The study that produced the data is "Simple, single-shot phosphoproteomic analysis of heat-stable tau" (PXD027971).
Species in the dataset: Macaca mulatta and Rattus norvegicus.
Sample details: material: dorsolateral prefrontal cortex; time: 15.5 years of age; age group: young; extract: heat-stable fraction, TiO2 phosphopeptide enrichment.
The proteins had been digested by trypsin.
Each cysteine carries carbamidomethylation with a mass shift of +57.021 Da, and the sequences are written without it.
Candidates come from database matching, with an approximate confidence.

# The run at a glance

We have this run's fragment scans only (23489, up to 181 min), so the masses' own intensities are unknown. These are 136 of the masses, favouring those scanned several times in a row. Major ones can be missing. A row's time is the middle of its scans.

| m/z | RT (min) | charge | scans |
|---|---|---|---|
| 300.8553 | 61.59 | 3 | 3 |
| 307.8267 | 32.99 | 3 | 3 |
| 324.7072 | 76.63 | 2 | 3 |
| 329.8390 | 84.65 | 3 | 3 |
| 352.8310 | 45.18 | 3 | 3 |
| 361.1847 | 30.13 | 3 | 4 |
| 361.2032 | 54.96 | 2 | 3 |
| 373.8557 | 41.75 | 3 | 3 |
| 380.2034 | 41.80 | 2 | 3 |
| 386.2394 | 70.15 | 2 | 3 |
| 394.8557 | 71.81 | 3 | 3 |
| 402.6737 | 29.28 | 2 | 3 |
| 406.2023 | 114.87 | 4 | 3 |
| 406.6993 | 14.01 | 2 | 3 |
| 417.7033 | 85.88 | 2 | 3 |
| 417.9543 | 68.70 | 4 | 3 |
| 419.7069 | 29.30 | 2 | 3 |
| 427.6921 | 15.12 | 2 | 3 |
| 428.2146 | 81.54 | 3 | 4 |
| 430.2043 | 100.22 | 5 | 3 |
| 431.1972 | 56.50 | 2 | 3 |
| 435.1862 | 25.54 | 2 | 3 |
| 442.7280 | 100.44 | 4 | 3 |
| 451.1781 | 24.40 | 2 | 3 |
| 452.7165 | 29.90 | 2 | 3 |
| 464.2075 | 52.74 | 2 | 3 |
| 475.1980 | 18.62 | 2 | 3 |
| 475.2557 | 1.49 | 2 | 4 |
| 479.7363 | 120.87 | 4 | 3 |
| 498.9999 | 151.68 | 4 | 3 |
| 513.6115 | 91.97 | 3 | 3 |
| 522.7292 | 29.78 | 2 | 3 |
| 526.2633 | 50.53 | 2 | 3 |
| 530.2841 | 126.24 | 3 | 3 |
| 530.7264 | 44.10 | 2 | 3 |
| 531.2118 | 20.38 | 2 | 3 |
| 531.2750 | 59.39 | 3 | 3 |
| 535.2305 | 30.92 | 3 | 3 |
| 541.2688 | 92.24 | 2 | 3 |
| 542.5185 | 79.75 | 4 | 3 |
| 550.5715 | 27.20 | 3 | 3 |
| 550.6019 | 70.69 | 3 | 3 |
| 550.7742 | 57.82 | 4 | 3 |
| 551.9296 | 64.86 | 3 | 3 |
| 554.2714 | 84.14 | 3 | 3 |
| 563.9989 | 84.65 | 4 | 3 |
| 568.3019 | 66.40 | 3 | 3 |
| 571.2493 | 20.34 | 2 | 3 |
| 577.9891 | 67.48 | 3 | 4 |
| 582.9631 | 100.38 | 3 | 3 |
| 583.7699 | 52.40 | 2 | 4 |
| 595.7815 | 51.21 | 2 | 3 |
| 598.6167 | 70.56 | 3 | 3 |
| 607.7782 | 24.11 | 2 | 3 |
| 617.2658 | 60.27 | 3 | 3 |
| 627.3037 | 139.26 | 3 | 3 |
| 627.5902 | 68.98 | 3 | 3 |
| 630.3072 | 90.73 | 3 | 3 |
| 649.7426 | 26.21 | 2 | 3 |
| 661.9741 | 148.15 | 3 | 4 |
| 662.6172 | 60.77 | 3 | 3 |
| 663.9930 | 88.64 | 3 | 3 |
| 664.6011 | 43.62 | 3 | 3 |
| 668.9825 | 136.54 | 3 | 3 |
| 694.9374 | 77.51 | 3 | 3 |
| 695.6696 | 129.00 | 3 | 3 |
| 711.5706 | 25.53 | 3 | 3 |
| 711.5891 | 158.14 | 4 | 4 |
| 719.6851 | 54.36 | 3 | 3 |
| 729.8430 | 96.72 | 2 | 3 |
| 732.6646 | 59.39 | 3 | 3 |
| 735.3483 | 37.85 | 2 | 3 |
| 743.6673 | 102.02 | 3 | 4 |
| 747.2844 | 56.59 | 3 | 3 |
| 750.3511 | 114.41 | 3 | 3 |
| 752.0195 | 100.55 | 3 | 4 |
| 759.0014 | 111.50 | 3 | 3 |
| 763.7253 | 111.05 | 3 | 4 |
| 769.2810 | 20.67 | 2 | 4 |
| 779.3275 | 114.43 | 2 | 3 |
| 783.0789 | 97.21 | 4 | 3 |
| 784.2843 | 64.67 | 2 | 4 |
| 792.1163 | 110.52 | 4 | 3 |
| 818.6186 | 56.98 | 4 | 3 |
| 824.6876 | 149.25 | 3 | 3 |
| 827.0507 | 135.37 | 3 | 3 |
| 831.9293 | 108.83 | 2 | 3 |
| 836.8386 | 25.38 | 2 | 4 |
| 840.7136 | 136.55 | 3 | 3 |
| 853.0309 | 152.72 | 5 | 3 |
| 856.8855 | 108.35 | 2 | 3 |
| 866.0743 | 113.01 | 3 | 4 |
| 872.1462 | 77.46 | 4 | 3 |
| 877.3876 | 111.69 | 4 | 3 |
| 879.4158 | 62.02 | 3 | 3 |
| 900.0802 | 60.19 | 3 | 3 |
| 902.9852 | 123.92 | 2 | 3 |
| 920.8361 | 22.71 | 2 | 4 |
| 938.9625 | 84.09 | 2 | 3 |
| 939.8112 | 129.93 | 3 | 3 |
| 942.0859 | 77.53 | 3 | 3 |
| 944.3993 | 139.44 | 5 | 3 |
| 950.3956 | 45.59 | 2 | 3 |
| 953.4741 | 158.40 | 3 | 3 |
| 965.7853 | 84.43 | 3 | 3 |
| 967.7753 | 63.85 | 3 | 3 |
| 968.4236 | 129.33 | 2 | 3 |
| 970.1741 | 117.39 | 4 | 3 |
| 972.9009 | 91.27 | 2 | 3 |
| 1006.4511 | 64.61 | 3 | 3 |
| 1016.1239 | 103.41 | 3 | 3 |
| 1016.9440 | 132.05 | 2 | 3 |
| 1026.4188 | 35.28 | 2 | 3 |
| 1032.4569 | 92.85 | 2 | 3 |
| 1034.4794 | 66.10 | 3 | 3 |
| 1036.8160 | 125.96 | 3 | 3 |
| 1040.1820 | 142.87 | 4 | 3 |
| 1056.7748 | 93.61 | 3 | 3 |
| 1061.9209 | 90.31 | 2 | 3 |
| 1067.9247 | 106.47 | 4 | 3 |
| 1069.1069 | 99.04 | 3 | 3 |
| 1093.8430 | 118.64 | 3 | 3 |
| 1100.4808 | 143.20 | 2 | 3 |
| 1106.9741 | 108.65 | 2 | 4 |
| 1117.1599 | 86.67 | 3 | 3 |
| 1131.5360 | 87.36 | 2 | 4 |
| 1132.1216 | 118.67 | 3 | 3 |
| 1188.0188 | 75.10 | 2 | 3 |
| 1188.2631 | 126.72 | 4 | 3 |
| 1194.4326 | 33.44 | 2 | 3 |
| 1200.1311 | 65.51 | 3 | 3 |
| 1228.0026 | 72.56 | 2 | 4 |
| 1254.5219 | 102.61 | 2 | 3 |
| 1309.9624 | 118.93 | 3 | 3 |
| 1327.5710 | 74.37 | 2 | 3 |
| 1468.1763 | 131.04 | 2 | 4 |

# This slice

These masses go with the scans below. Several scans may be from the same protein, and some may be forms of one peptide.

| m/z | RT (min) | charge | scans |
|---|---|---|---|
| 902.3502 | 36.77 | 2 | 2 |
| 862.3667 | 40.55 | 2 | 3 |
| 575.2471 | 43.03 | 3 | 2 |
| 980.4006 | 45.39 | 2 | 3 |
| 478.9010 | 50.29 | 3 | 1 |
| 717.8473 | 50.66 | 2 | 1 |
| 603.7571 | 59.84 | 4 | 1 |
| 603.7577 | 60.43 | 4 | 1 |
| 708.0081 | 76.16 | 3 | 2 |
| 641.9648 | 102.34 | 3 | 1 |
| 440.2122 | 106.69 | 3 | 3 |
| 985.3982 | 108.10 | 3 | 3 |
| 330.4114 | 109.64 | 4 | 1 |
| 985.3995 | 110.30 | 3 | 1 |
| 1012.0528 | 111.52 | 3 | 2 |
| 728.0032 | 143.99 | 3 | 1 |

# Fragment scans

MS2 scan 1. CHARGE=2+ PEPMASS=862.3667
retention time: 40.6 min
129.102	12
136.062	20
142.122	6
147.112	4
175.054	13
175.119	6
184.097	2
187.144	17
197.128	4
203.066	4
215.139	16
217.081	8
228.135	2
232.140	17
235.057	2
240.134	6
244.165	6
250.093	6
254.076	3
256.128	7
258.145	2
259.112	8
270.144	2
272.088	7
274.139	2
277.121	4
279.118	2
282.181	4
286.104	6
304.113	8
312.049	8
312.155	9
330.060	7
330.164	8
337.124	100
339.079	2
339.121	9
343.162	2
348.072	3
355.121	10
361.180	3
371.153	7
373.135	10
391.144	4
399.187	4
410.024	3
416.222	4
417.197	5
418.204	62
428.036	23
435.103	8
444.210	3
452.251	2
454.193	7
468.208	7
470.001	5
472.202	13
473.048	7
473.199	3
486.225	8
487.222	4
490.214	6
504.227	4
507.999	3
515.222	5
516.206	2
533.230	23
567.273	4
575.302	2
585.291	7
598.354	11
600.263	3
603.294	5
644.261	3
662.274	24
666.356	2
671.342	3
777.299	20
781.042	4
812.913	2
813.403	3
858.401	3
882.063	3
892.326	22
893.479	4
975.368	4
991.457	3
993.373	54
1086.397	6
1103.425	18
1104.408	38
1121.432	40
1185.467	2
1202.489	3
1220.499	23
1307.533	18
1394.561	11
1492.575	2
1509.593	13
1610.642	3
Best match: ITDSSVQTDDEDGEGR
Assignment confidence: confident
Ion assignments:
y1	175.119
a2	187.144
b2-H2O	197.128
internal DS	203.066
b2	215.139
internal TD	217.081
internal VQ	228.135
y2	232.140
internal SSV-H2O	256.128
internal SSV	274.139
internal TDS-H2O	286.104
internal TDS	304.113
b3-H2O	312.155
b3	330.164
y3	361.180
internal TDSS	391.144
b4-H2O	399.187
b4	417.197
y4	418.204
internal VQTD	444.210
b5	504.227
y5-H2O	515.222
y5-NH3	516.206
y5	533.230
a6	575.302
b6-H2O	585.291
b6	603.294
y6-H2O	644.261
y6	662.274
y7	777.299
y8	892.326
y9-H2O	975.368
y9	993.373
y10-H2O	1103.425
y10-NH3	1104.408
y10	1121.432
y11-H2O	1202.489
y11	1220.499
y12	1307.533
y13	1394.561
y14	1509.593
y15	1610.642

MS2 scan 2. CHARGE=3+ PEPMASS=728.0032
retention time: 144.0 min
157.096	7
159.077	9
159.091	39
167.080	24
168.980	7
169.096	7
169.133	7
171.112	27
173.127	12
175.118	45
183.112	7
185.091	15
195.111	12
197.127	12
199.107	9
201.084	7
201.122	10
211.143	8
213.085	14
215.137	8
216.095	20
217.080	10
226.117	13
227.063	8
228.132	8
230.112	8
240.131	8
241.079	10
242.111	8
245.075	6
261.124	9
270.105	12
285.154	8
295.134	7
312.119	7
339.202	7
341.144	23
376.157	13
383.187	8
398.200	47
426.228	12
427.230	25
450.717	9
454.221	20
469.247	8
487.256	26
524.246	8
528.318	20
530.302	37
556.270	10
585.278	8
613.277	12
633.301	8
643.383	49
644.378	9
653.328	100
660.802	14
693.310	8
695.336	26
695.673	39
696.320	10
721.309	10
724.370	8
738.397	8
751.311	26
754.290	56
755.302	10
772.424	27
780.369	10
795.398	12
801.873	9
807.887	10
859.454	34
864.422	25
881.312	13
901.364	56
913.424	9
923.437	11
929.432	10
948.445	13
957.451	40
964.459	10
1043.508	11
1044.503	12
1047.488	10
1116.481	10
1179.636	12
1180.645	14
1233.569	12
Best match: GLGEHRDYLS(+79.97)DSELNQLR
Assignment confidence: confident
Ion assignments:
b2	171.112
y1	175.118
b3	228.132
b7^2	383.187
y4	530.302
b11-H3PO4^2	613.277
b6-NH3	633.301
y5	643.383
precursor-H3PO4^3	695.336
precursor-H3PO4^3 13C	695.673
b13-H3PO4^2	721.309
y6	772.424
y7	859.454
y14-H3PO4^2	864.422
y8-NH3	957.451
y9-H3PO4	1043.508
y9-H3PO4 13C	1044.503

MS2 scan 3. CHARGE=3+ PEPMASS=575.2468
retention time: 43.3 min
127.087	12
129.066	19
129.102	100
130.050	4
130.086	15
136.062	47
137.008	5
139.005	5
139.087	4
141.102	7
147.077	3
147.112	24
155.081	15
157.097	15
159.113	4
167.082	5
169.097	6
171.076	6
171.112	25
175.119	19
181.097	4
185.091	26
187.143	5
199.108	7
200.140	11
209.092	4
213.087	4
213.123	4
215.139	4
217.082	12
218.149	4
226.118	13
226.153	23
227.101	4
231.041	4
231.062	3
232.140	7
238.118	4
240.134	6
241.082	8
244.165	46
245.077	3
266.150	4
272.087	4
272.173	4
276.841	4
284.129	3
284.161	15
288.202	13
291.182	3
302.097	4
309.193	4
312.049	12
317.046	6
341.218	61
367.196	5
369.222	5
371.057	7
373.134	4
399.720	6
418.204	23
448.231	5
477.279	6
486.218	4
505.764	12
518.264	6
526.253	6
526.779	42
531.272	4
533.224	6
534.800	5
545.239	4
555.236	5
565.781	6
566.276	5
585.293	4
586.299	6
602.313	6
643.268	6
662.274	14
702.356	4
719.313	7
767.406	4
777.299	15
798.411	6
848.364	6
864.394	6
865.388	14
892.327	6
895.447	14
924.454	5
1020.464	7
The same neutral mass as scan 1, at another charge, but 3 min later. The peaks in common include that scan's b2, y1, y2, y4, y6, y7 and y8.
Best match: ITDSSVQTDDEDGEGR
Assignment confidence: probable
Ion assignments:
y1	175.119
y3^2	181.097
a2	187.143
b2	215.139
y2	232.140
y4	418.204
b5-H2O	486.218
b6-H2O	585.293
y6	662.274
y7	777.299
y8	892.327

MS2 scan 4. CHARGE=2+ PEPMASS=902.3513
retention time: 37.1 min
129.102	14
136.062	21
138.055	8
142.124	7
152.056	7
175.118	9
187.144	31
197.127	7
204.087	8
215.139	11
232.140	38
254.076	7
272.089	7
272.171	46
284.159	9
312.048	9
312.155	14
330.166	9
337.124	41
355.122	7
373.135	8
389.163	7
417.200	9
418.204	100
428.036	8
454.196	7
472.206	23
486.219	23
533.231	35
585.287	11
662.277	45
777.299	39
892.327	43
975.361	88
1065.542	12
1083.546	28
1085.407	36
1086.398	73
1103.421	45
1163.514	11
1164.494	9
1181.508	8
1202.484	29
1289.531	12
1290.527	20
Against scan 1, the neutral mass is about 79.97 Da heavier. Shared peaks include that scan's b4, y1, y2, y4, y5, y6, y7 and y8.
Best match: ITDSSVQT(+79.97)DDEDGEGR
Assignment confidence: confident
Ion assignments:
y1	175.118
a2	187.144
b2-H2O	197.127
b2	215.139
y2	232.140
b3-H2O	312.155
b3	330.166
internal DSSV	389.163
b4	417.200
y4	418.204
b5-H2O	486.219
y5	533.231
b6-H2O	585.287
y6	662.277
y7	777.299
y8	892.327
y9-H3PO4	975.361
y10-H3PO4	1103.421
y11-H3PO4	1202.484
y12-H3PO4	1289.531

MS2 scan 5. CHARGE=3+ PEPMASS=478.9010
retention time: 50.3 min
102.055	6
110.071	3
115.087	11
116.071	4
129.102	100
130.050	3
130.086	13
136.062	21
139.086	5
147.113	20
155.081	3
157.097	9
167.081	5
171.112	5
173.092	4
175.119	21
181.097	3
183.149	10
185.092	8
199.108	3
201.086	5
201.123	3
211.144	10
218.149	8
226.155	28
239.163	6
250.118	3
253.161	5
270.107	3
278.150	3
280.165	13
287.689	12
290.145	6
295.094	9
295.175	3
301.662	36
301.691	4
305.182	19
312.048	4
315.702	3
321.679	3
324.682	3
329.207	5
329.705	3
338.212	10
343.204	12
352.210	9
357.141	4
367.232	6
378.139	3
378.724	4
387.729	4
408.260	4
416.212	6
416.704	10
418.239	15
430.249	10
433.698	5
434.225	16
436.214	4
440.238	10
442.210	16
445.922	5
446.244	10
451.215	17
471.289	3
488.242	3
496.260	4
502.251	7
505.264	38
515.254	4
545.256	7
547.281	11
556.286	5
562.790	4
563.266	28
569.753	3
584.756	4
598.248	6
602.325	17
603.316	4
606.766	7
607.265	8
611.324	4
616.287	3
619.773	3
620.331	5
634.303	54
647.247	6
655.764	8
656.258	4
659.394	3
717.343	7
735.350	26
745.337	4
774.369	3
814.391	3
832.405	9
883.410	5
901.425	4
Best match: PKPLS(+79.97)PTAEESAK
Assignment confidence: confident
Ion assignments:
Imm-E	102.055
y1-H2O	129.102
y1-NH3	130.086
y1	147.113
y2-NH3	201.123
y2	218.149
b2	226.155
b5-H3PO4^2	253.161
y3	305.182
b7-H3PO4^2	352.210
internal PLS(+79.97)	378.139
b8-H3PO4^2	387.729
y4-H2O	416.212
y8^2	416.704
y4	434.225
precursor-H3PO4^3	446.244
y9-H3PO4^2	451.215
y5-H2O	545.256
y11-H3PO4^2	556.286
y5	563.266
y6-H2O	616.287
y12-H3PO4^2	620.331
y6	634.303
y7-H2O	717.343
y7	735.350
y8-H2O	814.391
y8	832.405
y9-H3PO4	901.425

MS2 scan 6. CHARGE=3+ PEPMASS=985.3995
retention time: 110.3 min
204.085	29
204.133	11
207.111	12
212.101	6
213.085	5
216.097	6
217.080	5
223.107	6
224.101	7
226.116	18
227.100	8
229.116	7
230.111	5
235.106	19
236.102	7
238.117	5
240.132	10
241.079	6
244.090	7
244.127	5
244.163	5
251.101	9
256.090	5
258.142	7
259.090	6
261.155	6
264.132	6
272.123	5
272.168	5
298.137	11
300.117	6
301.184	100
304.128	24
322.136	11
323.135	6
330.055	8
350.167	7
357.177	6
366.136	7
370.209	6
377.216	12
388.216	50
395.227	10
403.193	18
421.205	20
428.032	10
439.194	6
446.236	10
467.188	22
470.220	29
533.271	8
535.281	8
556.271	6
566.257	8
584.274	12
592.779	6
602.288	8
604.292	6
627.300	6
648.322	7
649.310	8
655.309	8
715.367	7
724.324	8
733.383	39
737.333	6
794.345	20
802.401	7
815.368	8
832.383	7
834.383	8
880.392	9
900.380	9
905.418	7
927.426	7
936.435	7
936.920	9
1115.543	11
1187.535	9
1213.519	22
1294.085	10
Best match: AYSYVAS(+79.97)SS(+79.97)PPLSPSSPSES(+79.97)PTFSPGK
Assignment confidence: unlikely
Other candidates: AYSYVASS(+79.97)S(+79.97)PPLSPSSPSES(+79.97)PTFSPGK (unlikely); AYSYVASS(+79.97)SPPLS(+79.97)PSSPSES(+79.97)PTFSPGK (unlikely); AYSYVASS(+79.97)SPPLSPSS(+79.97)PSES(+79.97)PTFSPGK (unlikely)
Same sequence; the site is what is uncertain.
Ion assignments (best match):
y2	204.133
a2	207.111
internal SE	217.080
internal YS-CO	223.107
b2	235.106
internal YS	251.101
internal SPS	272.123
y3	301.184
b3-H2O	304.128
b3	322.136
internal SYV	350.167
y4-H2O	370.209
y4	388.216
internal PPLS	395.227
internal SYVA	421.205
b4-H2O	467.188
y5	535.281
a5	556.271
b5-H2O	566.257
b5	584.274
b6	655.309
y7-H2O	715.367
b7-H3PO4	724.324
y7	733.383
y15-H3PO4^2	737.333
y8-H3PO4	802.401
y8	900.380
y11-H3PO4	1115.543
y11	1213.519

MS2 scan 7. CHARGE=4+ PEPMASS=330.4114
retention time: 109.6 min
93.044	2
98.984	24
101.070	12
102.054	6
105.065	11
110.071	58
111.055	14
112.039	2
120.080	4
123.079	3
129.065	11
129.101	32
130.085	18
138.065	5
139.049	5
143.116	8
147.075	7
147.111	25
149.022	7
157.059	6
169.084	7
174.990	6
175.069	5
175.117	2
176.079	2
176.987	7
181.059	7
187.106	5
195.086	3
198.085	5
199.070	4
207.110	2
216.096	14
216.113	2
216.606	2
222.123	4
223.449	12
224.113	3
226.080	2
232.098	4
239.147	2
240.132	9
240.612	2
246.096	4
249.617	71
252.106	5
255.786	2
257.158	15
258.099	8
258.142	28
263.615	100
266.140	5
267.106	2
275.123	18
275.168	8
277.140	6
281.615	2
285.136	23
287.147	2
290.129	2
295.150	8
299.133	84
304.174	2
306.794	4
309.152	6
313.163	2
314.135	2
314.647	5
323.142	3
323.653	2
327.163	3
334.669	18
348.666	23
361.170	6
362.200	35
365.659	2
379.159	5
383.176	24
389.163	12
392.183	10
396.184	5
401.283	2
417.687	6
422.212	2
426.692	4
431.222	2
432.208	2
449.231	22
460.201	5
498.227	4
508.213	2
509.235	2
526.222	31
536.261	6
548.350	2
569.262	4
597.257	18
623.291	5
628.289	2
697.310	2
Best match: HHGGHAVSSSSQK
Assignment confidence: confident
Ion assignments:
Imm-Q	101.070
Imm-H	110.071
y1-H2O	129.101
y1-NH3	130.085
b2^2	138.065
internal SS-CO	147.075
y1	147.111
internal SS-H2O	157.059
internal SS	175.069
b5^3	176.079
internal VS	187.106
b4^2	195.086
internal SQ-H2O	198.085
internal SQ	216.096
y4-H2O^2	216.113
y4-NH3^2	216.606
internal HGG	252.106
y2-H2O	257.158
y2-NH3	258.142
b5^2	263.615
b2	275.123
y2	275.168
b6-H2O^2	290.129
b6^2	299.133
b3-H2O	314.135
internal GGHA	323.142
b7^2	348.666
a4	361.170
y3	362.200
b8-H2O^2	383.176
b4	389.163
b8^2	392.183
b9-H2O^2	426.692
y4-H2O	431.222
y4-NH3	432.208
y4	449.231
a5	498.227
b5-H2O	508.213
b5	526.222
y5	536.261
a6	569.262
b6	597.257
y6	623.291

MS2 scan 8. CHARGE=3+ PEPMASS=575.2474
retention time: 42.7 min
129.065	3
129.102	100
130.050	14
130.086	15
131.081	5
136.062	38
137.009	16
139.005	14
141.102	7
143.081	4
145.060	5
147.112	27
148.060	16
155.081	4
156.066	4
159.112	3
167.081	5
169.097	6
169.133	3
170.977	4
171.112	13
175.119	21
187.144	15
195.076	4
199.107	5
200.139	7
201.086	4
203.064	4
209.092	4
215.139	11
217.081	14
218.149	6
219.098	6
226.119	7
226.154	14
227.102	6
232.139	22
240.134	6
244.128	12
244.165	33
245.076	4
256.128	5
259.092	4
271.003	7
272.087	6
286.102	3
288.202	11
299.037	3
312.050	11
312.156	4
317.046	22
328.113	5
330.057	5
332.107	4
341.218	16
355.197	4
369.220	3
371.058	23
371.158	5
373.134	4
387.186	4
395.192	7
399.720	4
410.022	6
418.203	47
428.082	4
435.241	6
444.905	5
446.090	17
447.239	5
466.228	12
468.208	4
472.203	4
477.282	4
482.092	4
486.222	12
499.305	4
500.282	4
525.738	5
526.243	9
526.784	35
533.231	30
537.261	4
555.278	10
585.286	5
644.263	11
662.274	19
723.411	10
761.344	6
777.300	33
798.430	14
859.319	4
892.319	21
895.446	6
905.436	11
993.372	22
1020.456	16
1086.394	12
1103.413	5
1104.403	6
The same neutral mass as scan 1, in a different charge state, but 2 min later. Recurring here: that scan's y1, y2, y4, y5, y6, y7, y8 and y9.
Best match: ITDSSVQTDDEDGEGR
Assignment confidence: confident
Ion assignments:
y1	175.119
a2	187.144
b2	215.139
y2	232.139
b3-H2O	312.156
internal TDD	332.107
y4	418.203
b5-H2O	486.222
y5	533.231
b6-H2O	585.286
y6-H2O	644.263
y6	662.274
y7	777.300
y8	892.319
y9	993.372
y10-H2O	1103.413
y10-NH3	1104.403

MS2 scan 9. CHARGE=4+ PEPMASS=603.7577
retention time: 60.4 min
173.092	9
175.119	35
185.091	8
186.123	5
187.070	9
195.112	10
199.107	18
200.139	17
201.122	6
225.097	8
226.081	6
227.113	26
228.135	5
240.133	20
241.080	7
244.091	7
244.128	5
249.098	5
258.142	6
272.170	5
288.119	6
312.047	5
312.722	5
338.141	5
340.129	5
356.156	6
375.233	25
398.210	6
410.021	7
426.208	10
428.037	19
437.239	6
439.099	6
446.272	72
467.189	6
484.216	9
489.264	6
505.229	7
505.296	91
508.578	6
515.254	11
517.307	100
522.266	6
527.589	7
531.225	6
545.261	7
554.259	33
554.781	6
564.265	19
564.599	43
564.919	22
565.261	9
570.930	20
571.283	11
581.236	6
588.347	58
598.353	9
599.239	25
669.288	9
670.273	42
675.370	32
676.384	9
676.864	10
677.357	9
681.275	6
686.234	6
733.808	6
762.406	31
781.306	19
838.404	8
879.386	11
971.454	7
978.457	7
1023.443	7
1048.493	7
Best match: HSDSGSDS(+79.97)KHDATASSSSAAATVR
Assignment confidence: unlikely
Other candidates: HSDSGSDSKHDATASS(+79.97)SSAAATVR (unlikely); HSDSGSDSKHDATAS(+79.97)SSSAAATVR (unlikely); HSDSGSDSKHDAT(+79.97)ASSSSAAATVR (unlikely)
Same sequence; the site is what is uncertain.
Ion assignments (best match):
y1	175.119
b2	225.097
internal ATA	244.128
internal DAT	288.119
y3	375.233
y4	446.272
y5	517.307
y12^2	554.781
y6	588.347
y7	675.370
b7	686.234
y8	762.406

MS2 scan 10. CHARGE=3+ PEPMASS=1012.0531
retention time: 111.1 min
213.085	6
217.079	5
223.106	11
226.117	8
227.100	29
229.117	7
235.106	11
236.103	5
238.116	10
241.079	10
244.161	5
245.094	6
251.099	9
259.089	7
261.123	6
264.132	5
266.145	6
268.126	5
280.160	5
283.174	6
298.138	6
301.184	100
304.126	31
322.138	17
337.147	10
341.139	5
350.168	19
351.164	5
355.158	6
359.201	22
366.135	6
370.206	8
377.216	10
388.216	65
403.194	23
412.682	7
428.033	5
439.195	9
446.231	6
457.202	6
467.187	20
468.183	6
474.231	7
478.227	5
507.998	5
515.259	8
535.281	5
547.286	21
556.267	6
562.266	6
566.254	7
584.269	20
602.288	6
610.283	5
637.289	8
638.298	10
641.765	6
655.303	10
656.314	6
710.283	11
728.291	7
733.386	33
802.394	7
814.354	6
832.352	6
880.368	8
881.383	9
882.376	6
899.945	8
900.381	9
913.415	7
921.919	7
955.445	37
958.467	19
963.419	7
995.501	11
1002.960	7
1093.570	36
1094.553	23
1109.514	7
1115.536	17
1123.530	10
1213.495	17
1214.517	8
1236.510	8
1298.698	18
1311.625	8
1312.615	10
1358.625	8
Best match: AYSYVASS(+79.97)S(+79.97)PPLSPSS(+79.97)PSES(+79.97)PTFSPGK
Assignment confidence: possible
Other candidates: AYSYVAS(+79.97)SS(+79.97)PPLSPSS(+79.97)PSES(+79.97)PTFSPGK (unlikely); AYSYVASS(+79.97)S(+79.97)PPLS(+79.97)PSSPSES(+79.97)PTFSPGK (unlikely)
Same sequence; the site is what is uncertain.
Ion assignments (best match):
b2	235.106
y3-H2O	283.174
y3	301.184
b3-H2O	304.126
b3	322.138
internal SYV	350.168
y4-H2O	370.206
y4	388.216
b4-H2O	467.187
y5	535.281
b5-H2O	566.254
b5	584.269
b6-H2O	637.289
y12-H3PO4^2	641.765
b6	655.303
y7	733.386
y8-H3PO4	802.394
y8-H2O	882.376
y8	900.381
y11-H3PO4	1115.536
y11	1213.495

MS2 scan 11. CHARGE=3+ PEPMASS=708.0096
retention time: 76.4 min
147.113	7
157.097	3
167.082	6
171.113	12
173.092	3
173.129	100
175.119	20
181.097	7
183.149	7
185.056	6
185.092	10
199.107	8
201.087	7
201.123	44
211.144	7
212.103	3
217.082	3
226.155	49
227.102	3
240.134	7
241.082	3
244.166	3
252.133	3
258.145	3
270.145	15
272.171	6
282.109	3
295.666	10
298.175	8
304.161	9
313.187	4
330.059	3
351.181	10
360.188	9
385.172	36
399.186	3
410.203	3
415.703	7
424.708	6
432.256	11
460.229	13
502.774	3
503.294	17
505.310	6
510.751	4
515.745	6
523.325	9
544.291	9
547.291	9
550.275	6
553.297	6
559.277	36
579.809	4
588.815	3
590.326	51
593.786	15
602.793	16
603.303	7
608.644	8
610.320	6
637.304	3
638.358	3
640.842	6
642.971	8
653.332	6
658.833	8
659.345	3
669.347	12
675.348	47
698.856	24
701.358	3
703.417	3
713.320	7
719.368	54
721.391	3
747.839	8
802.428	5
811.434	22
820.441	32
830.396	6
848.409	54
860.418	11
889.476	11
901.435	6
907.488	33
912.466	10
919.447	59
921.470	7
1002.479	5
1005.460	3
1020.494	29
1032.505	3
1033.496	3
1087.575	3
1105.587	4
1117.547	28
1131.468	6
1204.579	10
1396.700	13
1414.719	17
Best match: SLS(+79.97)DPKPLSPTAEESAKER
Assignment confidence: possible
Other candidates: SLSDPKPLS(+79.97)PTAEESAKER (possible)
Same sequence; the site is what is uncertain.
Ion assignments (best match):
internal SP-CO	157.097
internal SP-H2O	167.082
internal PT-CO	171.113
internal TA	173.092
a2	173.129
y1	175.119
internal PT-H2O	181.097
internal PL-CO	183.149
internal SP	185.092
internal PT	199.107
internal AE	201.087
b2	201.123
internal PL	211.144
internal ES	217.082
internal PK	226.155
internal KE-H2O	240.134
internal KE	258.145
b3-H3PO4	270.145
y5^2	295.666
internal PLS	298.175
y2	304.161
y6-H2O^2	351.181
y6^2	360.188
b4-H3PO4	385.172
internal PTAE	399.186
y7-H2O^2	415.703
y7^2	424.708
y3	432.256
y8^2	460.229
b10-H3PO4^2	502.774
y4	503.294
y9^2	510.751
internal PKPLS	523.325
y10-H2O^2	550.275
b11-H3PO4^2	553.297
y10^2	559.277
b12-H3PO4^2	588.815
y5	590.326
y11-H2O^2	593.786
y11^2	602.793
b6-H3PO4	610.320
b13-H3PO4^2	653.332
precursor-H3PO4^3	675.348
y13-H2O^2	698.856
y6-H2O	701.358
y6	719.368
y15-H2O^2	811.434
y15^2	820.441
y7-H2O	830.396
y7	848.409
y8-H2O	901.435
b9-H3PO4	907.488
y17-H3PO4^2	912.466
y8	919.447
y9-H2O	1002.479
b9	1005.460
y9	1020.494
b11-H3PO4	1105.587
y10	1117.547
y11	1204.579
y13-H2O	1396.700
y13	1414.719

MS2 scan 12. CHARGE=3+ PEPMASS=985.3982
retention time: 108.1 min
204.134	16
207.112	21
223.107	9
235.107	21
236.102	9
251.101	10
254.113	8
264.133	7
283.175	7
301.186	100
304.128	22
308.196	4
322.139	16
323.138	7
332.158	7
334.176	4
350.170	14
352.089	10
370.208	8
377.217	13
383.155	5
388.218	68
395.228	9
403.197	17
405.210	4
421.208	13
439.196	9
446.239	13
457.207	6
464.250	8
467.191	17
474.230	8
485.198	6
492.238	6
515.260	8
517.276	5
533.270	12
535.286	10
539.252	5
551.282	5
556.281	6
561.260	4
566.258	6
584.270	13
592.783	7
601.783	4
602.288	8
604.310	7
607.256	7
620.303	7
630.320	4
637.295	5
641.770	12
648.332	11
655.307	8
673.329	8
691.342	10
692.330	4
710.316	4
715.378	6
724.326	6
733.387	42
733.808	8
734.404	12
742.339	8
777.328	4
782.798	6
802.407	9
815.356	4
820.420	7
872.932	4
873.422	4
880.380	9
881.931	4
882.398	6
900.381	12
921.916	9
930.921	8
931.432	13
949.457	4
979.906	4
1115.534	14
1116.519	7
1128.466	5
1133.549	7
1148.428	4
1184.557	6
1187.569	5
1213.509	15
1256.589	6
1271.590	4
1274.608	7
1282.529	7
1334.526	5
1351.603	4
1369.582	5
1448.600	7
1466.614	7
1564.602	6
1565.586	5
Best match: AYSYVASS(+79.97)SPPLSPSS(+79.97)PS(+79.97)ESPTFSPGK
Assignment confidence: probable
Other candidates: AYSYVASSS(+79.97)PPLSPS(+79.97)SPS(+79.97)ESPTFSPGK (unlikely)
Same sequence; the site is what is uncertain.
Ion assignments (best match):
y2	204.134
a2	207.112
internal YS-CO	223.107
b2	235.107
internal YS	251.101
y3-H2O	283.175
y3	301.186
b3-H2O	304.128
internal PPL	308.196
b3	322.139
internal FSP	332.158
internal YVA	334.176
internal SYV	350.170
internal S(+79.97)SP	352.089
y4-H2O	370.208
y4	388.218
internal SPPL	395.228
internal SYVA	421.208
a4	457.207
b4-H2O	467.191
b4	485.198
y5-H2O	517.276
y5	535.286
b5-H2O	566.258
b5	584.270
y11^2	607.256
b6-H2O	637.295
y12-H3PO4^2	641.770
b6	655.307
y7-H2O	715.378
b7-H2O	724.326
y7	733.387
y14-H3PO4^2	733.808
b7	742.339
y15-H3PO4^2	777.328
y14^2	782.798
y8-H2O	802.407
y8	820.420
y17-H3PO4^2	882.398
y18-H3PO4^2	930.921
y9	949.457
y18^2	979.906
y11-H3PO4	1115.534
y11	1213.509
y12-H3PO4	1282.529
y14-H3PO4	1466.614
y14	1564.602

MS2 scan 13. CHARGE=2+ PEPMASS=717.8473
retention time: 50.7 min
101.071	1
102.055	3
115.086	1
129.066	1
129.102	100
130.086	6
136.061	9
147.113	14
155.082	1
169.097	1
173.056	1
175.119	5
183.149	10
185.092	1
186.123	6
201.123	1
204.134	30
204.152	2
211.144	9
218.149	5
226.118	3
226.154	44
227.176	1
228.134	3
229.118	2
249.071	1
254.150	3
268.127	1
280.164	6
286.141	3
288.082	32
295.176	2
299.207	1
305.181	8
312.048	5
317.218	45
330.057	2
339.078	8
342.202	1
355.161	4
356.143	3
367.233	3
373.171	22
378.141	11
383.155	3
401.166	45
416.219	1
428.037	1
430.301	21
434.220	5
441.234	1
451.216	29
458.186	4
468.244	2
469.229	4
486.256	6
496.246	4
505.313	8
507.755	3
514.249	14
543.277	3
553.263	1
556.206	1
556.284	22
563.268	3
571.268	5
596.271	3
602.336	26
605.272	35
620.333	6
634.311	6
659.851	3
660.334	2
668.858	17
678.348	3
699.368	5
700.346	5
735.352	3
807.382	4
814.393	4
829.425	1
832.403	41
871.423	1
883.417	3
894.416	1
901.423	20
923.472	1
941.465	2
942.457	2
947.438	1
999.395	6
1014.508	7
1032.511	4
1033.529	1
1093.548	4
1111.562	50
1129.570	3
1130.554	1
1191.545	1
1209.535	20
Same neutral mass as scan 5, in a different charge state and at about the same time. Recurring here: that scan's y1, y2, y3, y4, y5, y6, y7 and y8.
Best match: PKPLS(+79.97)PTAEESAK
Assignment confidence: confident
Ion assignments:
Imm-E	102.055
y1-H2O	129.102
y1-NH3	130.086
y1	147.113
internal PL-CO	183.149
y2-NH3	201.123
internal PL	211.144
y2	218.149
b2	226.154
y3	305.181
internal PLS(+79.97)	378.141
y4-H2O	416.219
y4	434.220
y9-H3PO4^2	451.216
b5-H3PO4	505.313
y10-H3PO4^2	507.755
y11-H3PO4^2	556.284
y5	563.268
y11-H2O^2	596.271
y11^2	605.272
y12-H3PO4^2	620.333
y6	634.311
precursor-H3PO4^2	668.858
b6	700.346
y7	735.352
y8-H2O	814.393
y8	832.403
y9-H3PO4	901.423
y9	999.395
y10-H3PO4	1014.508
y11-H3PO4	1111.562
y11-H2O	1191.545
y11	1209.535

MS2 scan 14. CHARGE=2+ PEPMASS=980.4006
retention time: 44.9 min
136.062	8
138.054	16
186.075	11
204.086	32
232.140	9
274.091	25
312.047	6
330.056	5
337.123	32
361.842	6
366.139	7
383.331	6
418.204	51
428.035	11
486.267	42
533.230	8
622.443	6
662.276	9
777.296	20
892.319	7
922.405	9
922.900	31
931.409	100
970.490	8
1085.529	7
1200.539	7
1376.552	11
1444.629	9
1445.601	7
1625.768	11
Best match: RITDSS(+79.97)VQTDDEDGEGR
Assignment confidence: unlikely
Other candidates: RITDSSVQT(+79.97)DDEDGEGR (unlikely); RITDS(+79.97)SVQTDDEDGEGR (unlikely)
Same sequence; the site is what is uncertain.
Ion assignments (best match):
y2	232.140
y4	418.204
b4	486.267
y5	533.230
y6	662.276
y7	777.296
y8	892.319
precursor-H3PO4^2	931.409
b9-H3PO4	970.490
b10-H3PO4	1085.529
b11-H3PO4	1200.539
y13-H3PO4	1376.552
b13-H3PO4	1444.629

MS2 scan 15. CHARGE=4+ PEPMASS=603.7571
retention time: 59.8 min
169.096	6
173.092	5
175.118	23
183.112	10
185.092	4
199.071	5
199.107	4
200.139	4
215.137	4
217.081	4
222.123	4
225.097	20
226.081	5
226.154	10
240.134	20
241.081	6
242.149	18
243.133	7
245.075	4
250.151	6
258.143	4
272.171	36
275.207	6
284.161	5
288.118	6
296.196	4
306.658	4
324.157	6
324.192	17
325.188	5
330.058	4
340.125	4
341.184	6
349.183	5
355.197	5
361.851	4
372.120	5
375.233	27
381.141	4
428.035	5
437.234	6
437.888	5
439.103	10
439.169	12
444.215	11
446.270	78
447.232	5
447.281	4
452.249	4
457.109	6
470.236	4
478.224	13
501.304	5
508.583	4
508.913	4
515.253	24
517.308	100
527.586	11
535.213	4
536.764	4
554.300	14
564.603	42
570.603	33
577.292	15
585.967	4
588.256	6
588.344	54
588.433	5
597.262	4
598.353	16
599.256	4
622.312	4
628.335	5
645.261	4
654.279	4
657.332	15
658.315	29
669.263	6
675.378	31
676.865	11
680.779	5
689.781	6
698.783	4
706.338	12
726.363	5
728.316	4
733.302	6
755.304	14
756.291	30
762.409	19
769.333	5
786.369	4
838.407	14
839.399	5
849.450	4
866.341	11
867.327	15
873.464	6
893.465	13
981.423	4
Best match: HSDS(+79.97)GSDSKHDATASSSSAAATVR
Assignment confidence: unlikely
Other candidates: HSDSGS(+79.97)DSKHDATASSSSAAATVR (unlikely); HSDSGSDS(+79.97)KHDATASSSSAAATVR (unlikely); HSDSGSDSKHDAT(+79.97)ASSSSAAATVR (unlikely)
Same sequence; the site is what is uncertain.
Ion assignments (best match):
y1	175.118
b2	225.097
y5-H2O^2	250.151
internal DAT	288.118
b3	340.125
y3	375.233
y4	446.270
y5	517.308
y6	588.344
precursor-H2O^4	599.256
y7	675.378
b14-H3PO4^2	689.781
b15-H3PO4^2	733.302
y8	762.409
y9	849.450

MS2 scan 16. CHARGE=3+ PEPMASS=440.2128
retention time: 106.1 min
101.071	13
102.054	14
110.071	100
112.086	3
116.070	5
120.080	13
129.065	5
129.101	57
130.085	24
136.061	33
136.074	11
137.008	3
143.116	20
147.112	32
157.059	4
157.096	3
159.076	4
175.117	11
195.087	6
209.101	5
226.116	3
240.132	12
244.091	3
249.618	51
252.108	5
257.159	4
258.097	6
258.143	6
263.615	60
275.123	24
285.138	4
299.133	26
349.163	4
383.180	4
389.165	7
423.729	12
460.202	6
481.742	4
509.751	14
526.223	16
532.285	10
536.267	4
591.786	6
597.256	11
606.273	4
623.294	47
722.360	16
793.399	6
Same neutral mass as scan 7, in a different charge state, but 3 min earlier. Recurring here: scan 7's b4^2, b5, b5^2, b6, b6^2, y1, y5 and y6.
Best match: HHGGHAVSSSSQK
Assignment confidence: confident
Ion assignments:
Imm-Q	101.071
Imm-H	110.071
y1-H2O	129.101
y1-NH3	130.085
y1	147.112
b4^2	195.087
internal HA	209.101
internal HGG	252.108
y2-H2O	257.159
y2-NH3	258.143
b5^2	263.615
b2	275.123
b6^2	299.133
b8-H2O^2	383.180
b4	389.165
b5	526.223
y5	536.267
b6	597.256
y6-NH3	606.273
y6	623.294
y7	722.360
y8	793.399

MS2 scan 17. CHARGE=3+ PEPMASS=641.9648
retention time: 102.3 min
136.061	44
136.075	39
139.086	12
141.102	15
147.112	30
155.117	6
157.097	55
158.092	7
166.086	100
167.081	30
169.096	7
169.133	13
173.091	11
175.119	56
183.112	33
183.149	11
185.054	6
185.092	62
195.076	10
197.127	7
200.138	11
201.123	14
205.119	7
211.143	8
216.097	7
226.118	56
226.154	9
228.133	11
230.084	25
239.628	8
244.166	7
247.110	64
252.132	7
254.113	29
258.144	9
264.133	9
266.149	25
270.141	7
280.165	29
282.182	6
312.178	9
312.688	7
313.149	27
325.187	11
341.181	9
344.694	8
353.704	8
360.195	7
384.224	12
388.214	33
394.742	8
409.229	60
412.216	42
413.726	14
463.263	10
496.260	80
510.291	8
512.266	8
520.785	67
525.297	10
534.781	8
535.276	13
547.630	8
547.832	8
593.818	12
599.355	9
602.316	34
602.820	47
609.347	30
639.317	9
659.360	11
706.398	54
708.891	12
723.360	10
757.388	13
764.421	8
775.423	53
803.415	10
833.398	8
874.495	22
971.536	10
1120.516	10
Best match: SPQVLYS(+79.97)PVS(+79.97)PLSPHR
Assignment confidence: probable
Other candidates: SPQVLY(+79.97)SPVS(+79.97)PLSPHR (unlikely)
Same sequence; the site is what is uncertain.
Ion assignments (best match):
Imm-Y	136.075
a2	157.097
y1-NH3	158.092
b2-H2O	167.081
internal PV-CO	169.133
y1	175.119
internal LS-H2O	183.112
internal PL-CO	183.149
b2	185.092
internal PV	197.127
internal QV-CO	200.138
internal LS	201.123
y3^2	205.119
internal PL	211.143
internal PQ	226.118
internal QV	228.133
y4-H2O^2	239.628
y2	312.178
b3	313.149
internal PQV	325.187
y6-H2O^2	344.694
y6^2	353.704
a4	384.224
y7-H3PO4^2	388.214
y3	409.229
b4	412.216
y4	496.260
b5	525.297
y5	609.347
y6	706.398
b7-H3PO4	757.388
y7-H3PO4	775.423
y8-H3PO4	874.495
y9-H3PO4	971.536
b10-H3PO4	1120.516

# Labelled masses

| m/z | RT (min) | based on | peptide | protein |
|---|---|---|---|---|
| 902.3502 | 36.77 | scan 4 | ITDSSVQT(+79.97)DDEDGEGR | BSN |
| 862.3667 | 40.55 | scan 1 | ITDSSVQTDDEDGEGR | BSN |
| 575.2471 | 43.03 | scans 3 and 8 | ITDSSVQTDDEDGEGR | BSN |
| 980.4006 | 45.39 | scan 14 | RITDSS(+79.97)VQTDDEDGEGR (site uncertain) | BSN |
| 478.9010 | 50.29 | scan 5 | PKPLS(+79.97)PTAEESAK | BSN |
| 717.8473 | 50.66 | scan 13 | PKPLS(+79.97)PTAEESAK | BSN |
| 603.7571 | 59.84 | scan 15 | HSDS(+79.97)GSDSKHDATASSSSAAATVR (site uncertain) | BSN |
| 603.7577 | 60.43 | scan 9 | HSDSGSDS(+79.97)KHDATASSSSAAATVR (only a guess) | BSN, if the peptide is right |
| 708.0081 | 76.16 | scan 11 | SLS(+79.97)DPKPLSPTAEESAKER (site uncertain) | BSN |
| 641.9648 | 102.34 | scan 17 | SPQVLYS(+79.97)PVS(+79.97)PLSPHR (site uncertain) | BSN |
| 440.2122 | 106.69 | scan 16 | HHGGHAVSSSSQK | BSN |
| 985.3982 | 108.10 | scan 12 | AYSYVASS(+79.97)SPPLSPSS(+79.97)PS(+79.97)ESPTFSPGK (site uncertain) | BSN |
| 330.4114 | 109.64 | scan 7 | HHGGHAVSSSSQK | BSN |
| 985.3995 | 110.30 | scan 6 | AYSYVAS(+79.97)SS(+79.97)PPLSPSSPSES(+79.97)PTFSPGK (only a guess) | BSN, if the peptide is right |
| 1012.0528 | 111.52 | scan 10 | AYSYVASS(+79.97)S(+79.97)PPLSPSS(+79.97)PSES(+79.97)PTFSPGK (only a guess) | BSN, if the peptide is right |
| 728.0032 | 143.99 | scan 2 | GLGEHRDYLS(+79.97)DSELNQLR | BSN |

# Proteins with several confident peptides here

- Scans 1, 2, 3, 4, 5, 7, 8, 11, 12, 13, 14, 15, 16 and 17: 9 peptides of Bassoon presynaptic cytomatrix protein (BSN, F7G7A7). These scans cover residues 1249-1275, 2361-2377, 2418-2441, 2572-2587, 2631-2649, 2786-2803 and 3380-3392 of its 3722 residues. Scans 6, 9 and 10 may belong here too.